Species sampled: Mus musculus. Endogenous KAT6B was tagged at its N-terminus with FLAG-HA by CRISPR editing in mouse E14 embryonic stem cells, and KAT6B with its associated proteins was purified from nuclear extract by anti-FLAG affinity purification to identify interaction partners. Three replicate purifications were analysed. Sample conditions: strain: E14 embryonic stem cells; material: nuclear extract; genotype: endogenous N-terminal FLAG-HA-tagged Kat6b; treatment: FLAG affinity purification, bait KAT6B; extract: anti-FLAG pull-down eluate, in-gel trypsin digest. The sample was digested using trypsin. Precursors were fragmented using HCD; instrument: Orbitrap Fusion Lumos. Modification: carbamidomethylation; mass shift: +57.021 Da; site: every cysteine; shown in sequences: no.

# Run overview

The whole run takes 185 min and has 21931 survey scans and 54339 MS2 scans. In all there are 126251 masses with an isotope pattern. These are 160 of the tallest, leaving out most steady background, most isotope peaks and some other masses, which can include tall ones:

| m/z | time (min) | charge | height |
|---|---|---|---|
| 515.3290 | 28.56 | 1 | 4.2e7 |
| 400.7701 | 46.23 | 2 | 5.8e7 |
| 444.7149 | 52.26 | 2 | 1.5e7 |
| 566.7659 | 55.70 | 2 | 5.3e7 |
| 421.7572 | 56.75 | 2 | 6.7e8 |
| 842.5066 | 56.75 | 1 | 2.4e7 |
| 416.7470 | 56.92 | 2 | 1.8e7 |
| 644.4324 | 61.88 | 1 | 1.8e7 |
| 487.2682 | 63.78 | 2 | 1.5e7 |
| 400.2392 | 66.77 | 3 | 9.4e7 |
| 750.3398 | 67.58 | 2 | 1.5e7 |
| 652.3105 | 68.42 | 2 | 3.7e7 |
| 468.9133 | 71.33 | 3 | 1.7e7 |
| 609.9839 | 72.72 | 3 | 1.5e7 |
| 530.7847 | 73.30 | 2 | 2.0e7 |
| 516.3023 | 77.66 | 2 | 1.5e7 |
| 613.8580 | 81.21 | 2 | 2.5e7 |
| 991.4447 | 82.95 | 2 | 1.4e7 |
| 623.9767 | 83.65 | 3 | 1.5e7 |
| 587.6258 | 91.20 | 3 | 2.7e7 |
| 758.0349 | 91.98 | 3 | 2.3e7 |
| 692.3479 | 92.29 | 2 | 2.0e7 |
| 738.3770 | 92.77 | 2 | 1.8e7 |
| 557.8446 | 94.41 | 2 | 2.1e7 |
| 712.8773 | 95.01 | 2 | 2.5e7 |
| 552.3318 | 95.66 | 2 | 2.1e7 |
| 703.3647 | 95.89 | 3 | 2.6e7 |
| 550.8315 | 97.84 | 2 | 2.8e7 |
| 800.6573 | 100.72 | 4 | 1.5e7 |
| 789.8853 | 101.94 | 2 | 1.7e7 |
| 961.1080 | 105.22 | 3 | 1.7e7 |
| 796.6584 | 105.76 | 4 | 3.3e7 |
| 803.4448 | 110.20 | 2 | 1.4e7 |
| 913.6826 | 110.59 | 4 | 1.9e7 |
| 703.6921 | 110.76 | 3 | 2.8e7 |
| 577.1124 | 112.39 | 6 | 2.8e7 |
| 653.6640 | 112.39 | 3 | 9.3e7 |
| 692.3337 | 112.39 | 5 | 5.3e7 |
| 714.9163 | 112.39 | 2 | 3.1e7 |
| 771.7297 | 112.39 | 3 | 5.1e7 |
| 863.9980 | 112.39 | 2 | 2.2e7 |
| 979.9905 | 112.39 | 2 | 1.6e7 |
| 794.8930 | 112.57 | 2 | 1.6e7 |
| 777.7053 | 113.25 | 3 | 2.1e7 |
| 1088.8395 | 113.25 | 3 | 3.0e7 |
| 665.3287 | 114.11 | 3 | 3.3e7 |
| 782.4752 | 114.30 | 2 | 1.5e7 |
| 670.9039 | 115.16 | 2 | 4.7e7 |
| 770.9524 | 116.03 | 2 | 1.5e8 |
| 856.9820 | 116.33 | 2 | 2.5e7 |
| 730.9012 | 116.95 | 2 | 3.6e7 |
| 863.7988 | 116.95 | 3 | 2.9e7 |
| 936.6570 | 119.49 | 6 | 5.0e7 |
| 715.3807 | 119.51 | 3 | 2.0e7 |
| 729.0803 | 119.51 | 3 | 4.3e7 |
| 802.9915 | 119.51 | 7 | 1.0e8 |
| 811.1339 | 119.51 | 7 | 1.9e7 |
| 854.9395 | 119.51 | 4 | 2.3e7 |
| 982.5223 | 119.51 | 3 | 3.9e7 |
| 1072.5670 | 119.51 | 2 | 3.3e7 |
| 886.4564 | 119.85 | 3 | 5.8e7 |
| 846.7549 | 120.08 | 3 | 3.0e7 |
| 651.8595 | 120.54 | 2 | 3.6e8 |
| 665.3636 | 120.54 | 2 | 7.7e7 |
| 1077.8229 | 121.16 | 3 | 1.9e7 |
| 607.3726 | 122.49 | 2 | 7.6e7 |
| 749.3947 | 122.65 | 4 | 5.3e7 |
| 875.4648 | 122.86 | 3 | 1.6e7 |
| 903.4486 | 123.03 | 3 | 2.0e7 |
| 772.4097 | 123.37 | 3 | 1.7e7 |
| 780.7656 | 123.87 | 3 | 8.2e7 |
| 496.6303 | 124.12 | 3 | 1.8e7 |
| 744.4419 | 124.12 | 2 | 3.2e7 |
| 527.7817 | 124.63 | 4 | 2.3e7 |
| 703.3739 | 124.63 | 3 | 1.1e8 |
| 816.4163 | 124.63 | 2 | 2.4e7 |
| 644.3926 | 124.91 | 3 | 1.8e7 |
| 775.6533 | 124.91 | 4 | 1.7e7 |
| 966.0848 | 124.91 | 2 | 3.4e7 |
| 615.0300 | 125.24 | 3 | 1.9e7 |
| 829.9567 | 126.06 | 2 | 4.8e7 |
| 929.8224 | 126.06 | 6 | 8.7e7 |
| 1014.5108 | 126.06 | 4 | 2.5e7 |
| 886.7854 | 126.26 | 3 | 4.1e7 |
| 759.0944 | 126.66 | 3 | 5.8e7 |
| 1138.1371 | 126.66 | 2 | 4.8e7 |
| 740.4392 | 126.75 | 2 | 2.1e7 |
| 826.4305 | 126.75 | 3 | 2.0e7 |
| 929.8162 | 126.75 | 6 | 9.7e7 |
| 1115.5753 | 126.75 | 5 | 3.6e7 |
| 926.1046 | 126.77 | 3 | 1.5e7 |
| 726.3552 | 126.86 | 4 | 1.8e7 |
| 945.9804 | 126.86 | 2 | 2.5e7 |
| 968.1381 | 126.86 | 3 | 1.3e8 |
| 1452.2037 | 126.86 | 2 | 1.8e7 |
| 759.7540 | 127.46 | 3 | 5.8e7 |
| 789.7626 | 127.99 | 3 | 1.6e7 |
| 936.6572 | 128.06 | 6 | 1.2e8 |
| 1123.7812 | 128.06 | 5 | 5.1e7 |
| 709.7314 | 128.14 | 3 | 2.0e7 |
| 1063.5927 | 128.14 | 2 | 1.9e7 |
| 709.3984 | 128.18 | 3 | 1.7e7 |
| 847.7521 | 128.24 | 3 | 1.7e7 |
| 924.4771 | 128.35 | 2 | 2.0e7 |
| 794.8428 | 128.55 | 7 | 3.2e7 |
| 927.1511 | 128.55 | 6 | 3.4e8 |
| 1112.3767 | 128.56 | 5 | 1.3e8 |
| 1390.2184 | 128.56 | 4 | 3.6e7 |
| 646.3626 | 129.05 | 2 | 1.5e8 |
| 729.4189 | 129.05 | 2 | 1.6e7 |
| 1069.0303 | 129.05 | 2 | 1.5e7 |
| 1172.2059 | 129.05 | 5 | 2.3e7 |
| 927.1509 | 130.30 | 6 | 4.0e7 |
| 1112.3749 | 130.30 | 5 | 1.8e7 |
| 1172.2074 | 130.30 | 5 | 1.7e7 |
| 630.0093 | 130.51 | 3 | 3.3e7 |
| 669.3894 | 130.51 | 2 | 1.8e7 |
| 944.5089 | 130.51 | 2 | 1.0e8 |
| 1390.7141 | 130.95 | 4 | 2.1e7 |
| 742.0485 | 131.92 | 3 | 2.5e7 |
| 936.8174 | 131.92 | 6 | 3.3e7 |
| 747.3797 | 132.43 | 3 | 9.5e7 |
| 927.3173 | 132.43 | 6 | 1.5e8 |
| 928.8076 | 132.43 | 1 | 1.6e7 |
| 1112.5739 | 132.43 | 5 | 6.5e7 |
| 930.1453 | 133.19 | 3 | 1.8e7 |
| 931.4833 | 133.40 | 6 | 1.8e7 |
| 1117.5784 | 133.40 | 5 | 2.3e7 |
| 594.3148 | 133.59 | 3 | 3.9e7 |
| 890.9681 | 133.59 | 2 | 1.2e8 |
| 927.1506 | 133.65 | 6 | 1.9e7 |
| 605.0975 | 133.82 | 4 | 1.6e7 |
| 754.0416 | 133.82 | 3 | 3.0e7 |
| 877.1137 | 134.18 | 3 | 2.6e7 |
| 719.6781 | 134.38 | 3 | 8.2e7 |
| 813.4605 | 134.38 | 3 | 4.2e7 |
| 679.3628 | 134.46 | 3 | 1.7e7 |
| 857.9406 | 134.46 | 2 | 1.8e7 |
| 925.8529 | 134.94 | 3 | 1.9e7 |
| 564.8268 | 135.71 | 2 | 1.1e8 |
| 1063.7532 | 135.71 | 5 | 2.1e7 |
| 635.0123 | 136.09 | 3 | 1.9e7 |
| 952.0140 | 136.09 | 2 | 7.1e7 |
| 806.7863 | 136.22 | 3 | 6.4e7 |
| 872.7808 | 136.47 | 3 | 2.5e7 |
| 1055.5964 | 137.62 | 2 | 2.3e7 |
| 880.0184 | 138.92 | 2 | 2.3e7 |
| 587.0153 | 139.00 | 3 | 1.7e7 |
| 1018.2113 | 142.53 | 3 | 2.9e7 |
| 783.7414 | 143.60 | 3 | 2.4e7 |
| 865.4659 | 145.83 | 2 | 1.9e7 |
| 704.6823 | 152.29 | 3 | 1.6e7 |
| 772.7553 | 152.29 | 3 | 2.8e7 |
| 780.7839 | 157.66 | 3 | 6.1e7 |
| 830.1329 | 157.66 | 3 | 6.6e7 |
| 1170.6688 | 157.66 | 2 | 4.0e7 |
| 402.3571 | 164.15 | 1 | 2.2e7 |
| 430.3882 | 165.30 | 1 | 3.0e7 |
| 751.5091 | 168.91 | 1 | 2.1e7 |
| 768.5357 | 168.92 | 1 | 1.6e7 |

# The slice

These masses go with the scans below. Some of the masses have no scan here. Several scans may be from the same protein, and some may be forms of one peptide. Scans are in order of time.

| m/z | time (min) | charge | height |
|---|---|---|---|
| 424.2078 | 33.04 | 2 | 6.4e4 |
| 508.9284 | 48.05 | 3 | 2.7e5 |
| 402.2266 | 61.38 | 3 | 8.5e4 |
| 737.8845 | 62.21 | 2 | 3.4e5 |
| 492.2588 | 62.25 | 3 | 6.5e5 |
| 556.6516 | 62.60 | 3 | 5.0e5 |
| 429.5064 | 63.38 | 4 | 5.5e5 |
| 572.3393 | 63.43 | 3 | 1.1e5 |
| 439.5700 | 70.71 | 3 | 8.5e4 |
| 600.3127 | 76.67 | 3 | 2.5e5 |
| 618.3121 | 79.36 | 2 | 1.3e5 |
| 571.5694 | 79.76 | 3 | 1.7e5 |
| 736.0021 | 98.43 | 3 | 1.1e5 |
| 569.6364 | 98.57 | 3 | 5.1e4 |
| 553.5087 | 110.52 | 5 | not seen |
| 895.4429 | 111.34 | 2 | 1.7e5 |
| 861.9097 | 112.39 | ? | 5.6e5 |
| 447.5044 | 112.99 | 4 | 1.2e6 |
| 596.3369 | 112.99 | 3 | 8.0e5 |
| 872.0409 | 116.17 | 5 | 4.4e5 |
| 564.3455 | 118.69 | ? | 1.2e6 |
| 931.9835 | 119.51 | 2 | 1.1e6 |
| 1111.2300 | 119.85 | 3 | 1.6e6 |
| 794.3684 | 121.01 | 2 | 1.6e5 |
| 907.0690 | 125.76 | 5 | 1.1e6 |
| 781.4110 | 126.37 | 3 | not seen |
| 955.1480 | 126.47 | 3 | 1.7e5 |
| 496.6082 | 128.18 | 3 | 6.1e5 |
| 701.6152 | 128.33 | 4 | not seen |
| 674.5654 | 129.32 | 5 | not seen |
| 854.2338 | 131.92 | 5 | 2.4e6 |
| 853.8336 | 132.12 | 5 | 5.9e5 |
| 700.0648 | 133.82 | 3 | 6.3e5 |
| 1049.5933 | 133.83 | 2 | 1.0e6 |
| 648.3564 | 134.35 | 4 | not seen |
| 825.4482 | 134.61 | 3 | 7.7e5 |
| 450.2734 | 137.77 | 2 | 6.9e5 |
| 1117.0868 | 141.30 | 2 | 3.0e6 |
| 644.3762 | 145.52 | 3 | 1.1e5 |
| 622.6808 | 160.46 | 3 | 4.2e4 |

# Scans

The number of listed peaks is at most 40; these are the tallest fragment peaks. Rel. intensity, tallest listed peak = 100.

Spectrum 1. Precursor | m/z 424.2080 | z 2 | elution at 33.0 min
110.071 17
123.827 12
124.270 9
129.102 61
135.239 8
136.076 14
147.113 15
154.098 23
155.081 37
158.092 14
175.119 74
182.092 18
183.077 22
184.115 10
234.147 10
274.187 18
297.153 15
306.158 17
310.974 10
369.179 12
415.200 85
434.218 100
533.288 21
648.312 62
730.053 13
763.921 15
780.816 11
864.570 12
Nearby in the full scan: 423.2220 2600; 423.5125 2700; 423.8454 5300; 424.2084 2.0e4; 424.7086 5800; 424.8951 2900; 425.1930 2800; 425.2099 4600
Ions assigned:
  175.119 y1
  274.187 y2
  434.218 y3
  533.288 y4
  648.312 y5
  158.092 y1-17
  182.092 b2-18
  183.077 b2-17
  415.200 parent-18(2+)
Candidates:
- QADVCVR: firm
From: Sister chromatid cohesion protein PDS5 homolog A (Pds5a, Q6A026)

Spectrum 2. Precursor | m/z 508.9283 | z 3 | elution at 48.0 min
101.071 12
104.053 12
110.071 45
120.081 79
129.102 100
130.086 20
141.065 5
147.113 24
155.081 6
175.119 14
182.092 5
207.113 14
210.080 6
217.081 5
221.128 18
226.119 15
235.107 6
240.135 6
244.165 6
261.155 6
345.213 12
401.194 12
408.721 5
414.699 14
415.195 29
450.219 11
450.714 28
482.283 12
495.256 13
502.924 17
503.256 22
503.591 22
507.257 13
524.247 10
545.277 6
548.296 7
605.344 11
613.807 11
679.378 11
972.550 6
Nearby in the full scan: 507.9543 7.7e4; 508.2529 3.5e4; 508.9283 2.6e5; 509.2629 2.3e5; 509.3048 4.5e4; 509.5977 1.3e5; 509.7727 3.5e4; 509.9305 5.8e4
Ions assigned:
  147.113 y1
  261.155 y2
  495.256 y4
  679.378 y6
  408.721 y7(2+)
  545.277 y9(2+)
  613.807 y10(2+)
  129.102 y1-18
  130.086 y1-17
  182.092 b2-18
  414.699 b7-18(2+)
  415.195 b7-17(2+)
  450.219 b8-18(2+)
  450.714 b8-17(2+)
  507.257 b9-17(2+)
  101.071 a1
  502.924 parent-18(3+)
  503.256 parent-17(3+)
  207.113 int(FS-28)
  235.107 int(FS)
  110.071 imm(H)
  120.081 imm(F)
  503.591 parent-17(3+) isotope
Candidates:
- QAVHCIHAIFSNK: firm
From: Sister chromatid cohesion protein PDS5 homolog A (Pds5a, Q6A026)

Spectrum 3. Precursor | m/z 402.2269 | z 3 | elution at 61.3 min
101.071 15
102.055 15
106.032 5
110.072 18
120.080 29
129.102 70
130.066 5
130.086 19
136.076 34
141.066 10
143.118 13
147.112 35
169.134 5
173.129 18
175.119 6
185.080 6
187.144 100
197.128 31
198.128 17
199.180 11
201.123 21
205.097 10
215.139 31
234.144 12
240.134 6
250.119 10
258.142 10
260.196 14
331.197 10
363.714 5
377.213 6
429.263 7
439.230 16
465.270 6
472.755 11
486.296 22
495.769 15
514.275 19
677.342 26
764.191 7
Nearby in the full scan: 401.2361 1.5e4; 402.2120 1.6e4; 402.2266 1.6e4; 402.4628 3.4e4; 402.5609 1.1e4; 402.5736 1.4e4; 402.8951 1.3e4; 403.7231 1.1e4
Ions assigned:
  175.119 y1
  377.213 y3
  514.275 y4
  677.342 y5
  439.230 y7(2+)
  495.769 y8(2+)
  215.139 b2
  197.128 b2-18
  187.144 a2
  173.129 int(LS-28)
  201.123 int(LS)
  110.072 imm(H)
  136.076 imm(Y)
Candidates:
- TLLSIYHTTR: firm
From: Zinc finger SWIM domain-containing protein 3 (Zswim3, Q8CFL8)

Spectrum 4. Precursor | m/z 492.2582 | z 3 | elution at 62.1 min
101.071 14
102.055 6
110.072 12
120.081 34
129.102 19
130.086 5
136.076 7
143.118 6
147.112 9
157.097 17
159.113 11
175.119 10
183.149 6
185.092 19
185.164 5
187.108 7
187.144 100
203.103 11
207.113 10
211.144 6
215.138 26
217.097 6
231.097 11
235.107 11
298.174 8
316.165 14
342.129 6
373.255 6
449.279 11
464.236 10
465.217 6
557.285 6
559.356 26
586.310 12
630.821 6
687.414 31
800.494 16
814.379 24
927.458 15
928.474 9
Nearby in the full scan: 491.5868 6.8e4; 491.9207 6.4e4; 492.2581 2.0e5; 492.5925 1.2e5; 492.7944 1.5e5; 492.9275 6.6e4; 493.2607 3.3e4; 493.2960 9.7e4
Ions assigned:
  147.112 y1
  814.379 y7
  927.458 y8
  464.236 y8(2+)
  630.821 y11(2+)
  215.138 b2
  557.285 b10(2+)
  129.102 y1-18
  130.086 y1-17
  187.144 a2
  159.113 int(SV-28)
  187.108 int(SV)
  207.113 int(FS-28)
  217.097 int(FS-18)
  235.107 int(FS)
  110.072 imm(H)
  120.081 imm(F)
Candidates:
- TLFSVINNSHNTK: good
From: Sister chromatid cohesion protein PDS5 homolog A (Pds5a, Q6A026)
Probable second peptide in the scan: SPLQSVVVR (2+), giving y1 175.119, b2 185.092, b3 298.174, y3 373.255, y5 559.356, y6 687.414, y7 800.494

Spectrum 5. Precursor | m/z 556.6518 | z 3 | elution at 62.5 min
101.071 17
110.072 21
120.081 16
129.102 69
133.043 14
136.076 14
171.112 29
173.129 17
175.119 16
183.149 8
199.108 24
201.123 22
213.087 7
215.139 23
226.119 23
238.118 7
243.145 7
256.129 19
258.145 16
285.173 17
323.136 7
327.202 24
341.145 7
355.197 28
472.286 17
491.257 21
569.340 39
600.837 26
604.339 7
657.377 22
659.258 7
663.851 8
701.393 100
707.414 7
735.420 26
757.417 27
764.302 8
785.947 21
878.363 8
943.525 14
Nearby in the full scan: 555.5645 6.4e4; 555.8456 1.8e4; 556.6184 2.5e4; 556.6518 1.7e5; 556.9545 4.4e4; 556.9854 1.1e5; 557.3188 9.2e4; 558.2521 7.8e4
Ions assigned:
  175.119 y1
  491.257 y5
  604.339 y6
  701.393 y7
  943.525 y9
  600.837 y12(2+)
  657.377 y13(2+)
  735.420 y15(2+)
  785.947 y16(2+)
  199.108 b2
  256.129 b3
  355.197 b4
  238.118 b3-18
  707.414 b8-18
  171.112 a2
  327.202 a4
  173.129 int(TV-28)
  201.123 int(TV)
  243.145 int(NK)
  258.145 int(TGV)
Candidates:
- PTGVLGTVNKPLSATGR: firm
From: Sister chromatid cohesion protein PDS5 homolog A (Pds5a, Q6A026)

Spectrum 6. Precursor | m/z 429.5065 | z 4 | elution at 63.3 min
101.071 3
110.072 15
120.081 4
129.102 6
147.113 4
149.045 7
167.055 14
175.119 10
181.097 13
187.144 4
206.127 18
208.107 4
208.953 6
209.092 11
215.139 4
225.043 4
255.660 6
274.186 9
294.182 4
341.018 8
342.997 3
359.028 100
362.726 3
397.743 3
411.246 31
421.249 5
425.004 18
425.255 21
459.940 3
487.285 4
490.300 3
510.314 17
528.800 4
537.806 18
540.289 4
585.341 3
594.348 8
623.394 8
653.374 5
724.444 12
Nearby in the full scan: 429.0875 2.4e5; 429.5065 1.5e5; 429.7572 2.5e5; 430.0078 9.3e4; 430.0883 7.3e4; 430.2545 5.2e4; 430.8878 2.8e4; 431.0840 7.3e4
Ions assigned:
  175.119 y1
  274.186 y2
  411.246 y3
  206.127 y3(2+)
  510.314 y4
  255.660 y4(2+)
  623.394 y5
  724.444 y6
  362.726 y6(2+)
  208.107 b2-18
  209.092 b2-17
  487.285 b9-18(2+)
  537.806 b10-18(2+)
  594.348 b11-18(2+)
  101.071 a1
  425.004 parent-18(4+)
  187.144 int(TL-28)
  215.139 int(TL)
  110.072 imm(H)
  425.255 parent-18(4+) isotope
Candidates:
- QPLARPNTLTLVHVR: good
From: Nuclear pore complex protein Nup155 (Nup155, Q99P88)

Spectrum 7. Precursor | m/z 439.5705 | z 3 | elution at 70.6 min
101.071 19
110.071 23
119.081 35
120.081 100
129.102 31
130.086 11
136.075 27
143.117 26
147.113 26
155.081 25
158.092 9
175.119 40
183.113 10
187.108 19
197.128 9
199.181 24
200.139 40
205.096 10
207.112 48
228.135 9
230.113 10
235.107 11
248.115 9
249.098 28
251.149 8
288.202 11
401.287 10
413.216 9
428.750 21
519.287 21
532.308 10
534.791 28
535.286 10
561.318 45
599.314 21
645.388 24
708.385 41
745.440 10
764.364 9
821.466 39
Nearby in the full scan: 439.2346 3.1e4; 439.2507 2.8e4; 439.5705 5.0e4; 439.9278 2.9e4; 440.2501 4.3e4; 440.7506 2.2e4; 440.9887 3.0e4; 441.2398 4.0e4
Ions assigned:
  175.119 y1
  288.202 y2
  401.287 y3
  561.318 y4
  708.385 y5
  821.466 y6
  230.113 b2
  248.115 b4(2+)
  158.092 y1-17
  535.286 y8-17(2+)
  599.314 y9-17(2+)
  251.149 int(HL)
  101.071 imm(Q)
  110.071 imm(H)
  120.081 imm(F)
Candidates:
- TQQHLFCLIR picked at isotope +1: firm
From: Rearranged L-myc fusion sequence (Rlf, A2A7F4)

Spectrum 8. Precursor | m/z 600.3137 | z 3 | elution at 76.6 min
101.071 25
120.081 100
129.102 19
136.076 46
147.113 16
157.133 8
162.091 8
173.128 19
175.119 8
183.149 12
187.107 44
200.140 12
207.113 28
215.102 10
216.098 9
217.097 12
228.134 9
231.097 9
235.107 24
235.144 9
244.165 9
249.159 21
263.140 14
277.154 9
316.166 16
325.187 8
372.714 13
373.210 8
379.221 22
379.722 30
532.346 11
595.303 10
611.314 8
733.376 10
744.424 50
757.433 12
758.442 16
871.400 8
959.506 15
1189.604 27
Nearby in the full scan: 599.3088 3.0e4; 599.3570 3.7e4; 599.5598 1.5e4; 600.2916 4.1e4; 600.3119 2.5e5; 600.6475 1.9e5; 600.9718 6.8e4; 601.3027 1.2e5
Ions assigned:
  147.113 y1
  532.346 y5
  744.424 y7
  372.714 y7(2+)
  959.506 y9
  1189.604 y11
  595.303 y11(2+)
  733.376 y13(2+)
  235.107 b2
  129.102 y1-18
  217.097 b2-18
  316.166 b3-18
  207.113 a2
  187.107 int(SV)
  216.098 int(SQ)
  231.097 int(TE)
  235.144 int(VY-28)
  249.159 int(YI-28)
  263.140 int(VY)
  277.154 int(YI)
  101.071 imm(Q)
  120.081 imm(F)
  136.076 imm(Y)
Candidates:
- FSVYITESQPDLSGKK: good
From: Translation initiation factor eIF2B subunit alpha (Eif2b1, Q99LC8)

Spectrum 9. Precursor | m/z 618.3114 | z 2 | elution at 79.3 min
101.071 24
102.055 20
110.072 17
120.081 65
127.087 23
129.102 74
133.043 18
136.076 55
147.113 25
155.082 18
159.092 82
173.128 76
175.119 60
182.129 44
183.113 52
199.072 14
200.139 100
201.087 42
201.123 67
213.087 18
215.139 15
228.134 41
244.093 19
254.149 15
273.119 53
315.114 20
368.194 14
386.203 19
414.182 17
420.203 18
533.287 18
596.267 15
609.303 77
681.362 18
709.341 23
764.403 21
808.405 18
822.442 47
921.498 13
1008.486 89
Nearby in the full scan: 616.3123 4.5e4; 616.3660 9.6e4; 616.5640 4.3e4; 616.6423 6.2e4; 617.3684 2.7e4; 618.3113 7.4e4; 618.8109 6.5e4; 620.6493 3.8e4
Ions assigned:
  175.119 y1
  596.267 y4
  709.341 y5
  822.442 y6
  921.498 y7
  155.082 b2
  315.114 b3
  414.182 b4
  127.087 a2
  609.303 parent-18(2+)
  102.055 imm(E)
  133.043 imm(C(cam))
  136.076 imm(Y)
Candidates:
- GPCVLLEYER: good
- QVAEQFLNMR: speculative
The evidence is split between these peptides.
From: Endonuclease 8-like 1 (Neil1, Q8K4Q6)

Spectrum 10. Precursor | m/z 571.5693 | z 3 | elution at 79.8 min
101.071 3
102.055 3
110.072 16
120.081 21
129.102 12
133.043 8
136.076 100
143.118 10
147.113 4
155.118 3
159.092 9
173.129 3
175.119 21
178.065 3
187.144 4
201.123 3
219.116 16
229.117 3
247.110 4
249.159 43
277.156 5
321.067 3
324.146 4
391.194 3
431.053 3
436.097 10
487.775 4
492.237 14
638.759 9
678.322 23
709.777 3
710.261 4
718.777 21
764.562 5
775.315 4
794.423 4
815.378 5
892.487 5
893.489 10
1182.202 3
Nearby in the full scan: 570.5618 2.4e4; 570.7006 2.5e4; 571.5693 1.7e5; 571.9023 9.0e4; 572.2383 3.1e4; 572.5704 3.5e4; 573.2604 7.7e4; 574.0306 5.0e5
Ions assigned:
  175.119 y1
  391.194 y3
  492.237 y4
  678.322 y5
  815.378 y6
  638.759 y9(2+)
  718.777 y10(2+)
  775.315 y11(2+)
  277.156 b2
  709.777 y10-18(2+)
  710.261 y10-17(2+)
  249.159 a2
  321.067 int(CC)
  324.146 int(WH)
  436.097 int(CCD)
  110.072 imm(H)
  133.043 imm(C(cam))
  136.076 imm(Y)
  159.092 imm(W)
Candidates:
- YLCCDWHWTTDR: firm
From: Elongator complex protein 1 (Elp1, Q7TT37)

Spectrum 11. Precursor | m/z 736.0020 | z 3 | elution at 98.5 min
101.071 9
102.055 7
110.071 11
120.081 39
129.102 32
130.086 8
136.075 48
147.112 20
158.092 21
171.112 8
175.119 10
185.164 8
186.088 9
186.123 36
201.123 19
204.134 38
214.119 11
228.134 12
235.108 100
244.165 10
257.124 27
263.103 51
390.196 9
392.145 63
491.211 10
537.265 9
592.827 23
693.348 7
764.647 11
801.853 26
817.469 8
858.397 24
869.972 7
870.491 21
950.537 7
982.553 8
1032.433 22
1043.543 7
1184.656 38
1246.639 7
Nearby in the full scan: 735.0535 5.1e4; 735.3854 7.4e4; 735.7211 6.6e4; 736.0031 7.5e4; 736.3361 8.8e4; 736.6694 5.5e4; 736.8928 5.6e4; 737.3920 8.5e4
Ions assigned:
  147.112 y1
  204.134 y2
  390.196 y4
  537.265 y5
  1032.433 y9
  801.853 y14(2+)
  858.397 y15(2+)
  263.103 b2
  392.145 b3
  491.211 b4
  129.102 y1-18
  130.086 y1-17
  186.123 y2-18
  235.108 a2
  101.071 imm(Q)
  102.055 imm(E)
  110.071 imm(H)
  120.081 imm(F)
Candidates:
- DFEVIAEEQIHQDDFGEGK: firm
From: Elongator complex protein 1 (Elp1, Q7TT37)

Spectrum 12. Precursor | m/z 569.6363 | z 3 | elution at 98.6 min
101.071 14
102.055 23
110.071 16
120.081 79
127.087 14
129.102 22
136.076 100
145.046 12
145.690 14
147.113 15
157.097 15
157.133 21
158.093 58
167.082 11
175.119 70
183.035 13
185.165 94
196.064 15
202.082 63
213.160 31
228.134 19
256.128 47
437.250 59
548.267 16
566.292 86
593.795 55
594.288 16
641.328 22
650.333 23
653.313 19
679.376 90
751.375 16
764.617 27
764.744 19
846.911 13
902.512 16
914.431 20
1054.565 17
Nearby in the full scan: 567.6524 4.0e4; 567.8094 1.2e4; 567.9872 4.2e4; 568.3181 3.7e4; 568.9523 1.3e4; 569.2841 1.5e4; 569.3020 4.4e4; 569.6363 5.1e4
Ions assigned:
  175.119 y1
  437.250 y3
  566.292 y4
  679.376 y5
  751.375 b7
  914.431 b8
  158.093 a2
  185.165 int(IV-28)
  213.160 int(IV)
  102.055 imm(E)
  110.071 imm(H)
  136.076 imm(Y)
Candidates:
- NASEHIVYLLEVYR picked at isotope +1: good
From: Rearranged L-myc fusion sequence (Rlf, A2A7F4)

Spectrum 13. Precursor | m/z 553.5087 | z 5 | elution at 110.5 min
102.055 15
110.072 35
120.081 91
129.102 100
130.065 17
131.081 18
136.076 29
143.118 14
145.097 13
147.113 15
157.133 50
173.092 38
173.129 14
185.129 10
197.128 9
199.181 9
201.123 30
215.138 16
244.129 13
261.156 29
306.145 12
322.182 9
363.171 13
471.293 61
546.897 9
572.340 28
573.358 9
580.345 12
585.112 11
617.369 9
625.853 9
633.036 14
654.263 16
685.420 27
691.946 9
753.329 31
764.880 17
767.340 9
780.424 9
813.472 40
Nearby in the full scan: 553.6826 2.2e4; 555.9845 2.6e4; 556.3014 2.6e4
Ions assigned:
  147.113 y1
  261.156 y2
  131.081 y2(2+)
  471.293 y4
  572.340 y5
  685.420 y6
  813.472 y14(2+)
  580.345 y15(3+)
  633.036 y17(3+)
  753.329 b7
  129.102 y1-18
  244.129 a3
  102.055 imm(E)
  110.072 imm(H)
Candidates:
- VDGHSWALSAIDELKVDKIITPLNK picked at isotope +1: good
From: Nuclear pore complex protein Nup155 (Nup155, Q99P88)

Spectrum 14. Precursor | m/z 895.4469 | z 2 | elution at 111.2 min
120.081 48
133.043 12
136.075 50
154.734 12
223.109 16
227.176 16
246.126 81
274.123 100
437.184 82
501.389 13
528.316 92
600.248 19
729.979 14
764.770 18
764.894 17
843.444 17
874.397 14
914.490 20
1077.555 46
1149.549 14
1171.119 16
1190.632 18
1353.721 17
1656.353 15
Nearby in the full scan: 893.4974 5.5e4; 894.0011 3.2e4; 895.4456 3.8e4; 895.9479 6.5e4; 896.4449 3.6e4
Ions assigned:
  528.316 y5
  843.444 y8
  914.490 y9
  1077.555 y10
  1190.632 y11
  1353.721 y12
  274.123 b2
  437.184 b3
  600.248 b4
  133.043 a1
  246.126 a2
  136.075 imm(Y)
Candidates:
- CLYYLYASLDPNAVK: firm
From: Sister chromatid cohesion protein PDS5 homolog A (Pds5a, Q6A026)

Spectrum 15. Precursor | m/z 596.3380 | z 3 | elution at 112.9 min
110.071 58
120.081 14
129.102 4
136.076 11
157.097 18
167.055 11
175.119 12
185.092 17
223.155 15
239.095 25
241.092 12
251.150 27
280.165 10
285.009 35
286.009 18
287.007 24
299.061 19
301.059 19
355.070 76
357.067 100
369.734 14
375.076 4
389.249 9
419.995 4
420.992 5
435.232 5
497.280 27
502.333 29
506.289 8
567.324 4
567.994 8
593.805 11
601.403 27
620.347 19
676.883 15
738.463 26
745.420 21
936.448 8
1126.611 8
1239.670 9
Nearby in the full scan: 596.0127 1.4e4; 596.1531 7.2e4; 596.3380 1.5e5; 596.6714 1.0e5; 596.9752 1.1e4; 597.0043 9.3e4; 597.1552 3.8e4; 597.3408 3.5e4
Ions assigned:
  175.119 y1
  389.249 y3
  502.333 y4
  601.403 y5
  738.463 y6
  369.734 y6(2+)
  506.289 y8(2+)
  1126.611 y9
  1239.670 y10
  620.347 y10(2+)
  676.883 y11(2+)
  745.420 y12(2+)
  567.324 y14(3+)
  185.092 b2
  435.232 b4
  936.448 b8
  593.805 b10(2+)
  497.280 y8-18(2+)
  280.165 b3-18
  157.097 a2
  223.155 int(LH-28)
  251.150 int(LH)
  110.071 imm(H)
Candidates:
- SPLHLLDCIHVLLTR: firm
From: Nuclear pore complex protein Nup155 (Nup155, Q99P88)

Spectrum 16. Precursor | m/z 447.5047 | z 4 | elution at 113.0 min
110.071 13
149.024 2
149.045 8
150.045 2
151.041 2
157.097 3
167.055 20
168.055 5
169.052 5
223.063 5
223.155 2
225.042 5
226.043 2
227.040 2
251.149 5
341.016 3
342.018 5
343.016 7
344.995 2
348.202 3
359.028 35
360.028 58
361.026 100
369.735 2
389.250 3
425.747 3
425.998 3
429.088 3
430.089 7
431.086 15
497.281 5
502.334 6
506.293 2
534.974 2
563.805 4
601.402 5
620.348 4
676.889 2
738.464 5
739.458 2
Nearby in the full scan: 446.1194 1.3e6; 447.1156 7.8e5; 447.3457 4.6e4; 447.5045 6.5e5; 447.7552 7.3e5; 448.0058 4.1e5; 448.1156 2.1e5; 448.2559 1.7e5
Same neutral mass as scan 15, in a different charge state and at about the same time. Shared peaks include scan 15's y3, y4, y5, y6, y6(2+), y8(2+), y10(2+) and y11(2+).
Ions assigned:
  389.250 y3
  502.334 y4
  601.402 y5
  738.464 y6
  369.735 y6(2+)
  506.293 y8(2+)
  563.805 y9(2+)
  620.348 y10(2+)
  676.889 y11(2+)
  497.281 y12(3+)
  534.974 y13(3+)
  425.747 y14(4+)
  157.097 a2
  110.071 imm(H)
  425.998 y14(4+) isotope
Candidates:
- SPLHLLDCIHVLLTR: firm
From: Nuclear pore complex protein Nup155 (Nup155, Q99P88)

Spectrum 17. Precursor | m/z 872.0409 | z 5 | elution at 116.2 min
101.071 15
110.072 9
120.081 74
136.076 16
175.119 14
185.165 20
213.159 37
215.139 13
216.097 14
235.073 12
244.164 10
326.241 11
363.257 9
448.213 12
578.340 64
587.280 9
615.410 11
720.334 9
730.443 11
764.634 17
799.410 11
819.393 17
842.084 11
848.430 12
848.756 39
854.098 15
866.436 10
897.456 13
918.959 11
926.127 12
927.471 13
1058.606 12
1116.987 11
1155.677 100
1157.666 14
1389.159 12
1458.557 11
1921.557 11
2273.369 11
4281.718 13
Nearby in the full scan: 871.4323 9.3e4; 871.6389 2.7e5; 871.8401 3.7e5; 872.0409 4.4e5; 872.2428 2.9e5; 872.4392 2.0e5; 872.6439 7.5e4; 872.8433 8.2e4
Ions assigned:
  175.119 y1
  615.410 y5
  730.443 y6
  1058.606 y10
  1155.677 y11
  578.340 y11(2+)
  897.456 y16(2+)
  213.159 b2
  326.241 b3
  854.098 b22(3+)
  1389.159 b24-17(2+)
  185.165 a2
  215.139 int(TL)
  216.097 int(GGT)
  235.073 int(SM(ox))
  101.071 imm(Q)
  110.072 imm(H)
  120.081 imm(F)
Candidates:
- VLLALFCHEPCRPLHQLATDSTFSM(ox)EQPGGTLDLTLIR picked at isotope +3: tentative
From: Transcription intermediary factor 1-beta (Trim28, Q62318), if the peptide is right

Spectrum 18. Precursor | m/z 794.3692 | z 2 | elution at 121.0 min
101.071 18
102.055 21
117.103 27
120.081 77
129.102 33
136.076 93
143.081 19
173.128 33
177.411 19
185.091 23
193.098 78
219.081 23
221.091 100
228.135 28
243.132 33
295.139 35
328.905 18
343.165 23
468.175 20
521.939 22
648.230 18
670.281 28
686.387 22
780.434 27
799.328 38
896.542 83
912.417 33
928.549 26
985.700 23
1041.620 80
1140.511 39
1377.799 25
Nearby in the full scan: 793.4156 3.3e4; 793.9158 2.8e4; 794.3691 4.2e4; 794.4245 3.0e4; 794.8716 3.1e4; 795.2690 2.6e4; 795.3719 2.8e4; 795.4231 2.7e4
Ions assigned:
  670.281 y5
  799.328 y6
  912.417 y7
  1140.511 y9
  221.091 b2
  129.102 y1-18
  193.098 a2
  228.135 int(VQ)
  243.132 int(LE)
  101.071 imm(Q)
  102.055 imm(E)
  120.081 imm(F)
  136.076 imm(Y)
Candidates:
- GYVQDLLECFSEK: good
From: PAX3- and PAX7-binding protein 1 (Paxbp1, P58501)

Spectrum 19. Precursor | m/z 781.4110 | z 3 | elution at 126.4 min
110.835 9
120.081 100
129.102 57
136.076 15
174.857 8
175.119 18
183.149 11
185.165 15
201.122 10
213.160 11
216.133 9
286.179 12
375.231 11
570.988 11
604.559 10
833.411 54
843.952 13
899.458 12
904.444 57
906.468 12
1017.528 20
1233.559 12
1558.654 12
Ions assigned:
  175.119 y1
  375.231 y3
  833.411 y7
  904.444 y8
  1017.528 y9
  906.468 b8
  201.122 int(LS)
  216.133 int(SK)
  120.081 imm(F)
Candidates:
- VSKPFEAFLSFALANTQDTVR picked at isotope +1: good
From: DnaJ homolog subfamily C member 16 (Dnajc16, Q80TN4)

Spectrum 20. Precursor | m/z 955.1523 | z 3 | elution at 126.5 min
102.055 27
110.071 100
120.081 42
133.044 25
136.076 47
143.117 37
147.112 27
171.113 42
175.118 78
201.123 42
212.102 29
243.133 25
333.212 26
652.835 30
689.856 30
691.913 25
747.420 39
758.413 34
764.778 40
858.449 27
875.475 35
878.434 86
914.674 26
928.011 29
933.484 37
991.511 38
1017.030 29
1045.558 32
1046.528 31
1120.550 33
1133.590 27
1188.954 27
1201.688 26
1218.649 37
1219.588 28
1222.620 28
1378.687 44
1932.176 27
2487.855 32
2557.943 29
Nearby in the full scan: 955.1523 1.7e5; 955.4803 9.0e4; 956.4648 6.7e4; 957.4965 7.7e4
Ions assigned:
  147.112 y1
  333.212 y3
  747.420 y7
  875.475 y8
  1218.649 y11
  1378.687 y12
  689.856 y12(2+)
  171.113 b2
  858.449 y8-17
  143.117 a2
  102.055 imm(E)
  133.044 imm(C(cam))
Candidates:
- AVQTEKEQQIETVCETIQSLVDSVK picked at isotope +1: good
From: Serine/threonine-protein kinase SMG1 (Smg1, Q8BKX6)

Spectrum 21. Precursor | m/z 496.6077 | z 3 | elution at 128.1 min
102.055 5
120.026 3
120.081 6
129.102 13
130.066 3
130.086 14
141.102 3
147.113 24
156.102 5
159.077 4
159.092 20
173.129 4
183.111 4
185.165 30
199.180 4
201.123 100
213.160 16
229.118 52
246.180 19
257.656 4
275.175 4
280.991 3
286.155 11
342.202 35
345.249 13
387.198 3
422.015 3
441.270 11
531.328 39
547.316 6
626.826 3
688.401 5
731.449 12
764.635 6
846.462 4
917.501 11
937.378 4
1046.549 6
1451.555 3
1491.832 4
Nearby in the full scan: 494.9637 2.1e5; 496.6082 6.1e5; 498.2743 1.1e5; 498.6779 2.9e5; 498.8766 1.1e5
Ions assigned:
  147.113 y1
  246.180 y2
  345.249 y3
  173.129 y3(2+)
  531.328 y4
  731.449 y6
  846.462 y7
  917.501 y8
  1046.549 y9
  229.118 b2
  342.202 b3
  441.270 b4
  129.102 y1-18
  130.086 y1-17
  257.656 y4-17(2+)
  201.123 a2
  185.165 int(LV-28)
  213.160 int(LV)
  286.155 int(WV)
  102.055 imm(E)
  159.092 imm(W)
Candidates:
- DILVEADSLWVVK picked at isotope +1: good
From: Serine/threonine-protein kinase 38 (Stk38, Q91VJ4)

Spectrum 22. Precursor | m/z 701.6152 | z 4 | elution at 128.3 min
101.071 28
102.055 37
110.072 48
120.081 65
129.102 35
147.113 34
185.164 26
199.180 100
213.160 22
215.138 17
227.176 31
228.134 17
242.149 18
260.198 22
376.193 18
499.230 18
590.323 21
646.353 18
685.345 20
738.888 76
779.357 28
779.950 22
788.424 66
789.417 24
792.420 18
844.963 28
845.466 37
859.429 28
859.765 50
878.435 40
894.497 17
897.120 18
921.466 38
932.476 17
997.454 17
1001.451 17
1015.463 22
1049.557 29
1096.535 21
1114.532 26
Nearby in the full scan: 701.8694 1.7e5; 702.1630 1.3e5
Ions assigned:
  147.113 y1
  260.198 y2
  792.420 y6
  921.466 y7
  1049.557 y8
  738.888 y12(2+)
  788.424 y13(2+)
  844.963 y14(2+)
  894.497 y15(2+)
  859.429 y21(3+)
  897.120 y22(3+)
  227.176 b2
  1015.463 b8
  1114.532 b9
  129.102 y1-18
  997.454 b8-18
  499.230 b8-18(2+)
  1096.535 b9-18
  199.180 a2
  185.164 int(VI-28)
  213.160 int(VI)
  242.149 int(LQ)
  101.071 imm(Q)
  102.055 imm(E)
  110.072 imm(H)
  120.081 imm(F)
  845.466 y14(2+) isotope
  859.765 y21(3+) isotope
Candidates:
- LLCEHQFSVIVGELQKEFQEQLK picked at isotope +1: firm
From: Nuclear pore complex protein Nup155 (Nup155, Q99P88)

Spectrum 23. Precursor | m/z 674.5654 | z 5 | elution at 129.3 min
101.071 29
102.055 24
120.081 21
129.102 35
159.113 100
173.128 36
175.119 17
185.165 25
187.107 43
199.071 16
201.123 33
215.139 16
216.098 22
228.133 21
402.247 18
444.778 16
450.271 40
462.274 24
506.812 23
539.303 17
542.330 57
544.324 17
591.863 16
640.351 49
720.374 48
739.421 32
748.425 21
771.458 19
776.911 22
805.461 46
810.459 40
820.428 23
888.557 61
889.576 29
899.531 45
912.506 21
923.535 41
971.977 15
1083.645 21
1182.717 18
Ions assigned:
  175.119 y1
  402.247 y4
  539.303 y5
  640.351 y6
  739.421 y7
  810.459 y8
  923.535 y9
  720.374 y13(2+)
  776.911 y14(2+)
  820.428 y15(2+)
  971.977 y18(2+)
  187.107 b2
  462.274 b4
  899.531 b8
  450.271 b8(2+)
  506.812 b9(2+)
  1083.645 b10
  542.330 b10(2+)
  1182.717 b11
  591.863 b11(2+)
  159.113 a2
  173.128 int(SL-28)
  201.123 int(SL)
  228.133 int(VQ)
  101.071 imm(Q)
  102.055 imm(E)
  120.081 imm(F)
Candidates:
- SVFKPIVQIAVIESSESLDCQLLAVTHAGVR picked at isotope +2: firm
From: Nuclear pore complex protein Nup155 (Nup155, Q99P88)

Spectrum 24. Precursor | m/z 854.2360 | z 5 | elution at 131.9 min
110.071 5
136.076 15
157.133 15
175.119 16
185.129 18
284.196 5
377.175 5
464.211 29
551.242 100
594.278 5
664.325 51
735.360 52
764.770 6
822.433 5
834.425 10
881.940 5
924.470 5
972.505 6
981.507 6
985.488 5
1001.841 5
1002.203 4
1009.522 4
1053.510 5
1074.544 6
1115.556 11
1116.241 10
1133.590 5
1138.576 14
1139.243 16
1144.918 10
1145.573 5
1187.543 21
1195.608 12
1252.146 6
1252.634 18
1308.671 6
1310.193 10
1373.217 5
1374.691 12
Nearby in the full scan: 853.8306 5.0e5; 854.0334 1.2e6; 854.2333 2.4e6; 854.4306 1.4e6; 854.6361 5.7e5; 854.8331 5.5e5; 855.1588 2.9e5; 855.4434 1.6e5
Ions assigned:
  175.119 y1
  377.175 y3
  464.211 y4
  551.242 y5
  664.325 y6
  735.360 y7
  834.425 y8
  881.940 y16(2+)
  185.129 b2
  284.196 b3
  822.433 b8
  985.488 b9
  1187.543 b11
  594.278 b11(2+)
  924.470 b17(2+)
  1195.608 b21(2+)
  1252.146 b22(2+)
  1308.671 b23(2+)
  1373.217 b24(2+)
  1115.556 b29(3+)
  157.133 a2
  110.071 imm(H)
  136.076 imm(Y)
Candidates:
- LAVIHCAGYSDPILVHTLWQDIIEKELNDSVALSSSDR picked at isotope +2: good
From: Nuclear pore complex protein Nup155 (Nup155, Q99P88)

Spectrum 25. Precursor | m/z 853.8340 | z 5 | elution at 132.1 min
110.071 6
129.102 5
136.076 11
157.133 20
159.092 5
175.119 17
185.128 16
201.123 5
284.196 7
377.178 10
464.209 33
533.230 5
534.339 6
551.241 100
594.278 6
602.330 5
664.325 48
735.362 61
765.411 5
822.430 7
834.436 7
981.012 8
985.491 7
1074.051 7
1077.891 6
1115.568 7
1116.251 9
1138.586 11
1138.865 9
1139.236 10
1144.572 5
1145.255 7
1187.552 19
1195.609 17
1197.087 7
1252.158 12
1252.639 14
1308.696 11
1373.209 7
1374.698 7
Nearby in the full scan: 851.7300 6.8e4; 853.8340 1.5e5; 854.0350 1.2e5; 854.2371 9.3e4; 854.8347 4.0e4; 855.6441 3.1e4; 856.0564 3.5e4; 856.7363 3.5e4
Ions assigned:
  175.119 y1
  377.178 y3
  464.209 y4
  551.241 y5
  664.325 y6
  735.362 y7
  834.436 y8
  185.128 b2
  284.196 b3
  534.339 b5
  765.411 b7
  822.430 b8
  985.491 b9
  1187.552 b11
  594.278 b11(2+)
  981.012 b18(2+)
  1074.051 b19(2+)
  1195.609 b21(2+)
  1308.696 b23(2+)
  1373.209 b24(2+)
  1115.568 b29(3+)
  1144.572 b30(3+)
  533.230 y5-18
  157.133 a2
  201.123 int(LS)
  110.071 imm(H)
  136.076 imm(Y)
  159.092 imm(W)
Candidates:
- LAVIHCAGYSDPILVHTLWQDIIEKELNDSVALSSSDR: firm
From: Nuclear pore complex protein Nup155 (Nup155, Q99P88)

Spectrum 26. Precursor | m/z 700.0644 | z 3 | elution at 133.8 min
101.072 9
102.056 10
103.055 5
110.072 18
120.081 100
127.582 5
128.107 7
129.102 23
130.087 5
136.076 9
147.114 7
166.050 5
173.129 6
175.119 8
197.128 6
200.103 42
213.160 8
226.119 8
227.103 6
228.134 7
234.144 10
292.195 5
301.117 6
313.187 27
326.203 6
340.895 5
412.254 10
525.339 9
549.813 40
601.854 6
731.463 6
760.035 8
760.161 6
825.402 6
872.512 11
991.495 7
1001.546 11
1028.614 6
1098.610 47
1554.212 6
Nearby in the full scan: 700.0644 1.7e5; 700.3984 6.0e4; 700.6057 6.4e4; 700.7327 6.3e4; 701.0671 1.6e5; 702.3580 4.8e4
Ions assigned:
  147.114 y1
  234.144 y2
  872.512 y8
  1001.546 y9
  1098.610 y10
  549.813 y10(2+)
  200.103 b2
  313.187 b3
  412.254 b4
  525.339 b5
  129.102 y1-18
  130.087 y1-17
  213.160 int(LV)
  227.103 int(PE)
  228.134 int(LN)
  101.072 imm(Q)
  102.056 imm(E)
  120.081 imm(F)
Candidates:
- AQLVLVGATFPEGLNQLLSK: good
From: Probable ATP-dependent RNA helicase DDX28 (Ddx28, Q9CWT6)

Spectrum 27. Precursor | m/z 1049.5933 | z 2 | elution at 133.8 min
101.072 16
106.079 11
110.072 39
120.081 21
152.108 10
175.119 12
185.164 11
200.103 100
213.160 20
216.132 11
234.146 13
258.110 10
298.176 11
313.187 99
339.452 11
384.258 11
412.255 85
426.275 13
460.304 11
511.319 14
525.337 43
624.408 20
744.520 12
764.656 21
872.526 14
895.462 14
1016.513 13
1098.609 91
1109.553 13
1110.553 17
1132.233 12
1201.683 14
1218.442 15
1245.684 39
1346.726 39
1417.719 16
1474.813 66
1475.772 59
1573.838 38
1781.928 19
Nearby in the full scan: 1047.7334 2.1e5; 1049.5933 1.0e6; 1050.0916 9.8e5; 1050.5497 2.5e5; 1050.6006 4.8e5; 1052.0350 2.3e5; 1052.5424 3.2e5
The same neutral mass as scan 26, in a different charge state and at about the same time. Recurring here: scan 26's b2, b3, b4, b5, y2, y8 and y10.
Ions assigned:
  234.146 y2
  460.304 y4
  872.526 y8
  1098.609 y10
  1245.684 y11
  1346.726 y12
  1474.813 y14
  1573.838 y15
  200.103 b2
  313.187 b3
  412.255 b4
  525.337 b5
  624.408 b6
  216.132 y2-18
  384.258 a4
  185.164 int(LV-28)
  213.160 int(LV)
  101.072 imm(Q)
  120.081 imm(F)
Candidates:
- AQLVLVGATFPEGLNQLLSK: firm
From: Probable ATP-dependent RNA helicase DDX28 (Ddx28, Q9CWT6)

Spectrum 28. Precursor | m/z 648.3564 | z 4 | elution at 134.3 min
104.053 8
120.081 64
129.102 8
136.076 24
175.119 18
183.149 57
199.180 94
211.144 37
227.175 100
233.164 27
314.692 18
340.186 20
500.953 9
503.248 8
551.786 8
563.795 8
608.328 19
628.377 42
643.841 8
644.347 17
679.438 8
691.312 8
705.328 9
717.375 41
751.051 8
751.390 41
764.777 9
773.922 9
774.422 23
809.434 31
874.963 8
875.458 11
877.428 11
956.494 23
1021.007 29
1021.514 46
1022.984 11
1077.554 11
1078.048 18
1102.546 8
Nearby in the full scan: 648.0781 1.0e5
Ions assigned:
  175.119 y1
  628.377 y5
  314.692 y5(2+)
  551.786 y9(2+)
  608.328 y10(2+)
  643.841 y11(2+)
  717.375 y12(2+)
  773.922 y13(2+)
  809.434 y14(2+)
  874.963 y15(2+)
  956.494 y16(2+)
  1021.007 y17(2+)
  1077.554 y18(2+)
  751.051 y19(3+)
  227.175 b2
  679.438 b6
  199.180 a2
  183.149 int(LP-28)
  211.144 int(LP)
  340.186 int(PLE)
  503.248 int(PLEY)
  705.328 int(PLEYMA)
  104.053 imm(M)
  120.081 imm(F)
  136.076 imm(Y)
  875.458 y15(2+) isotope
  1021.514 y17(2+) isotope
  1078.048 y18(2+) isotope
Candidates:
- LLLPLEYMAIFALCAKDPVKER: firm
From: Sister chromatid cohesion protein PDS5 homolog A (Pds5a, Q6A026)

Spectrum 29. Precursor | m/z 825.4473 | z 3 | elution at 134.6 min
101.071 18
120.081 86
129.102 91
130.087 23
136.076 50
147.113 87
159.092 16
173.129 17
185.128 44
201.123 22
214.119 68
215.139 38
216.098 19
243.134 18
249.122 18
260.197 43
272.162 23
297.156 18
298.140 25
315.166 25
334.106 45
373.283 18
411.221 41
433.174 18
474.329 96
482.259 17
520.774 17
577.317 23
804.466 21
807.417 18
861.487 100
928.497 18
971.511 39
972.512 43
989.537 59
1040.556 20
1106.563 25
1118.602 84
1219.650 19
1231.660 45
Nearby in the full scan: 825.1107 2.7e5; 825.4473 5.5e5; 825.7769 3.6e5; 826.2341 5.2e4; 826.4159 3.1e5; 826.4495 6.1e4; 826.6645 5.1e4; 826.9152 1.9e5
Ions assigned:
  147.113 y1
  260.197 y2
  373.283 y3
  474.329 y4
  804.466 y7
  861.487 y8
  989.537 y9
  214.119 b2
  315.166 b3
  971.511 b10
  129.102 y1-18
  130.087 y1-17
  972.512 y9-17
  297.156 b3-18
  298.140 b3-17
  173.129 int(IS-28)
  185.128 int(AL)
  201.123 int(IS)
  215.139 int(TL)
  216.098 int(NT)
  243.134 int(LE)
  272.162 int(SAL)
  101.071 imm(Q)
Candidates:
- VNTSSALANISLALEQGCAVTLLK picked at isotope +1: fair
- VNTSSALADISLALEQGCAVTLLK: speculative
The evidence is split between these peptides.
From: Ras GTPase-activating-like protein IQGAP1 (Iqgap1, Q9JKF1), if the peptide is right

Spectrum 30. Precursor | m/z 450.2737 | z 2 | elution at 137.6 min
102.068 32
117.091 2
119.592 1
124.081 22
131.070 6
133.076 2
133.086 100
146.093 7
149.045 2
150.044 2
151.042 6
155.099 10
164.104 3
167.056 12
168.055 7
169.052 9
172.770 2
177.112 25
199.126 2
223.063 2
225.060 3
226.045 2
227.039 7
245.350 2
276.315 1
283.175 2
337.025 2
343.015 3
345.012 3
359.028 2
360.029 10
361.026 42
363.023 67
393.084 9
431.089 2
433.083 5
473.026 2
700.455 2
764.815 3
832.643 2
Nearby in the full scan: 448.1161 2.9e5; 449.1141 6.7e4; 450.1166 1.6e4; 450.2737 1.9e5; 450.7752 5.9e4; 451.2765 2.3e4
Ions assigned: no assignments
Candidates: no peptide assigned

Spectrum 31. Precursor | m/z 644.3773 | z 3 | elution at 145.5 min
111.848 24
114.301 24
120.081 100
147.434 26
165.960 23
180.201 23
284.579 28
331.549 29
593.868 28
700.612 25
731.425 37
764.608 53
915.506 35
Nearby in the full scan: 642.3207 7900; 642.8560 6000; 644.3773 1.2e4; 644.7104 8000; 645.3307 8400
Ions assigned:
  731.425 y6
  915.506 y8
  120.081 imm(F)
Candidates:
- FLLTGLLSGLPSPQFAIR picked at isotope +1: tentative
From: WD repeat-containing protein 11 (Wdr11, Q8K1X1), if the peptide is right

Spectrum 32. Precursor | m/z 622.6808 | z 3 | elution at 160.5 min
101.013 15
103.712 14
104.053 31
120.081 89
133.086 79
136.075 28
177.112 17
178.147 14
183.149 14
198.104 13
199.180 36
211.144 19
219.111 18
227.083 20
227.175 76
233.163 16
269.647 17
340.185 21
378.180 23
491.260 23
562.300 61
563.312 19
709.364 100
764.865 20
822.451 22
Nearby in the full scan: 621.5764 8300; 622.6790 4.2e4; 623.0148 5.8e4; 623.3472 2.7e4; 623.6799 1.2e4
Ions assigned:
  378.180 y3
  491.260 y4
  562.300 y5
  709.364 y6
  822.451 y7
  227.175 b2
  199.180 a2
  183.149 int(LP-28)
  211.144 int(LP)
  219.111 int(FA)
  340.185 int(PLE)
  104.053 imm(M)
  120.081 imm(F)
  136.075 imm(Y)
Candidates:
- LLLPLEYMAIFALCAK: good
From: Sister chromatid cohesion protein PDS5 homolog A (Pds5a, Q6A026)

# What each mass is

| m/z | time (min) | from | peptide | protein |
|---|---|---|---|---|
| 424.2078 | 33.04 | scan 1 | QADVCVR | Pds5a |
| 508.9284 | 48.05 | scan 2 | QAVHCIHAIFSNK | Pds5a |
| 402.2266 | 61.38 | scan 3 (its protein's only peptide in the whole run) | TLLSIYHTTR | Zswim3 (rests on one peptide) |
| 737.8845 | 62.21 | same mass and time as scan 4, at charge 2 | TLFSVINNSHNTK | Pds5a |
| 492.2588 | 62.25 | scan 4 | TLFSVINNSHNTK | Pds5a |
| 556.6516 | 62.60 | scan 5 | PTGVLGTVNKPLSATGR | Pds5a |
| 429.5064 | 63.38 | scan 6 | QPLARPNTLTLVHVR | Nup155 |
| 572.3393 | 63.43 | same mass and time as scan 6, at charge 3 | QPLARPNTLTLVHVR | Nup155 |
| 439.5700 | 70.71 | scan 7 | TQQHLFCLIR picked at isotope +1 | Rlf |
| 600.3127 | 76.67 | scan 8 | FSVYITESQPDLSGKK | Eif2b1 |
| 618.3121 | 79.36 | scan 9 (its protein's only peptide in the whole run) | GPCVLLEYER | Neil1 (rests on one peptide) |
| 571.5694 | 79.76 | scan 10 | YLCCDWHWTTDR | Elp1 |
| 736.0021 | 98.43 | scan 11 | DFEVIAEEQIHQDDFGEGK | Elp1 |
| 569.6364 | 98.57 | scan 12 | NASEHIVYLLEVYR picked at isotope +1 | Rlf |
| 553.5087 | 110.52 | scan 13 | VDGHSWALSAIDELKVDKIITPLNK picked at isotope +1 | Nup155 |
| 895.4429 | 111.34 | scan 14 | CLYYLYASLDPNAVK | Pds5a |
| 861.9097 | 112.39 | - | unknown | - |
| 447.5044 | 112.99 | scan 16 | SPLHLLDCIHVLLTR | Nup155 |
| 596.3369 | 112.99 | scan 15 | SPLHLLDCIHVLLTR | Nup155 |
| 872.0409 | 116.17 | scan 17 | VLLALFCHEPCRPLHQLATDSTFSM(ox)EQPGGTLDLTLIR picked at isotope +3 (uncertain) | Trim28, if the peptide is right |
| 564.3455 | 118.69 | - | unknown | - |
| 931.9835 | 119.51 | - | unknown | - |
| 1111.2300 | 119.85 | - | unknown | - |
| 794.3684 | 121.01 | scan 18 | GYVQDLLECFSEK | Paxbp1 |
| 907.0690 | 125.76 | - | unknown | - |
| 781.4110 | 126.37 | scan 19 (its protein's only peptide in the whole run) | VSKPFEAFLSFALANTQDTVR picked at isotope +1 | Dnajc16 (rests on one peptide) |
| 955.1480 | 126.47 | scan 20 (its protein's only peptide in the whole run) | AVQTEKEQQIETVCETIQSLVDSVK picked at isotope +1 | Smg1 (rests on one peptide) |
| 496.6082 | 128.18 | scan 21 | DILVEADSLWVVK picked at isotope +1 | Stk38 |
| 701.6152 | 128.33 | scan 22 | LLCEHQFSVIVGELQKEFQEQLK picked at isotope +1 | Nup155 |
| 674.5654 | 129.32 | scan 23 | SVFKPIVQIAVIESSESLDCQLLAVTHAGVR picked at isotope +2 | Nup155 |
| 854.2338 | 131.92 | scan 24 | LAVIHCAGYSDPILVHTLWQDIIEKELNDSVALSSSDR picked at isotope +2 | Nup155 |
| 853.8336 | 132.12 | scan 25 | LAVIHCAGYSDPILVHTLWQDIIEKELNDSVALSSSDR | Nup155 |
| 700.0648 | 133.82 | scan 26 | AQLVLVGATFPEGLNQLLSK | Ddx28 |
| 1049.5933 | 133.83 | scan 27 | AQLVLVGATFPEGLNQLLSK | Ddx28 |
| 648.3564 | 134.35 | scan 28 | LLLPLEYMAIFALCAKDPVKER | Pds5a |
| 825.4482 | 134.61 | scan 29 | VNTSSALANISLALEQGCAVTLLK picked at isotope +1 (uncertain) | Iqgap1, if the peptide is right |
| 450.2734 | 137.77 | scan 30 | unknown | - |
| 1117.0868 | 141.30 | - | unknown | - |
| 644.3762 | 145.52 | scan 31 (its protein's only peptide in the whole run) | FLLTGLLSGLPSPQFAIR picked at isotope +1 (uncertain) | Wdr11, if the peptide is right (rests on one peptide) |
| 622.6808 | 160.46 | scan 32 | LLLPLEYMAIFALCAK | Pds5a |

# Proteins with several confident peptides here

- Scans 1, 2, 4, 5, 14, 28 and 32: 7 peptides of Sister chromatid cohesion protein PDS5 homolog A (Pds5a, Q6A026). These scans cover residues 169-181, 485-499, 584-590, 737-749, 942-963 and 1136-1152 of its 1332 residues.
- Scans 6, 13, 15, 16, 22, 23, 24 and 25: 6 peptides of Nuclear pore complex protein Nup155 (Nup155, Q99P88). These scans cover residues 337-367, 377-391, 454-478, 797-819, 1203-1240 and 1319-1333 of its 1391 residues.
- Scans 7 and 12: 2 peptides of Rearranged L-myc fusion sequence (Rlf, A2A7F4). These scans cover residues 89-102 and 349-358 of its 1918 residues.
- Scans 10 and 11: 2 peptides of Elongator complex protein 1 (Elp1, Q7TT37). These scans cover residues 139-157 and 368-379 of its 1333 residues.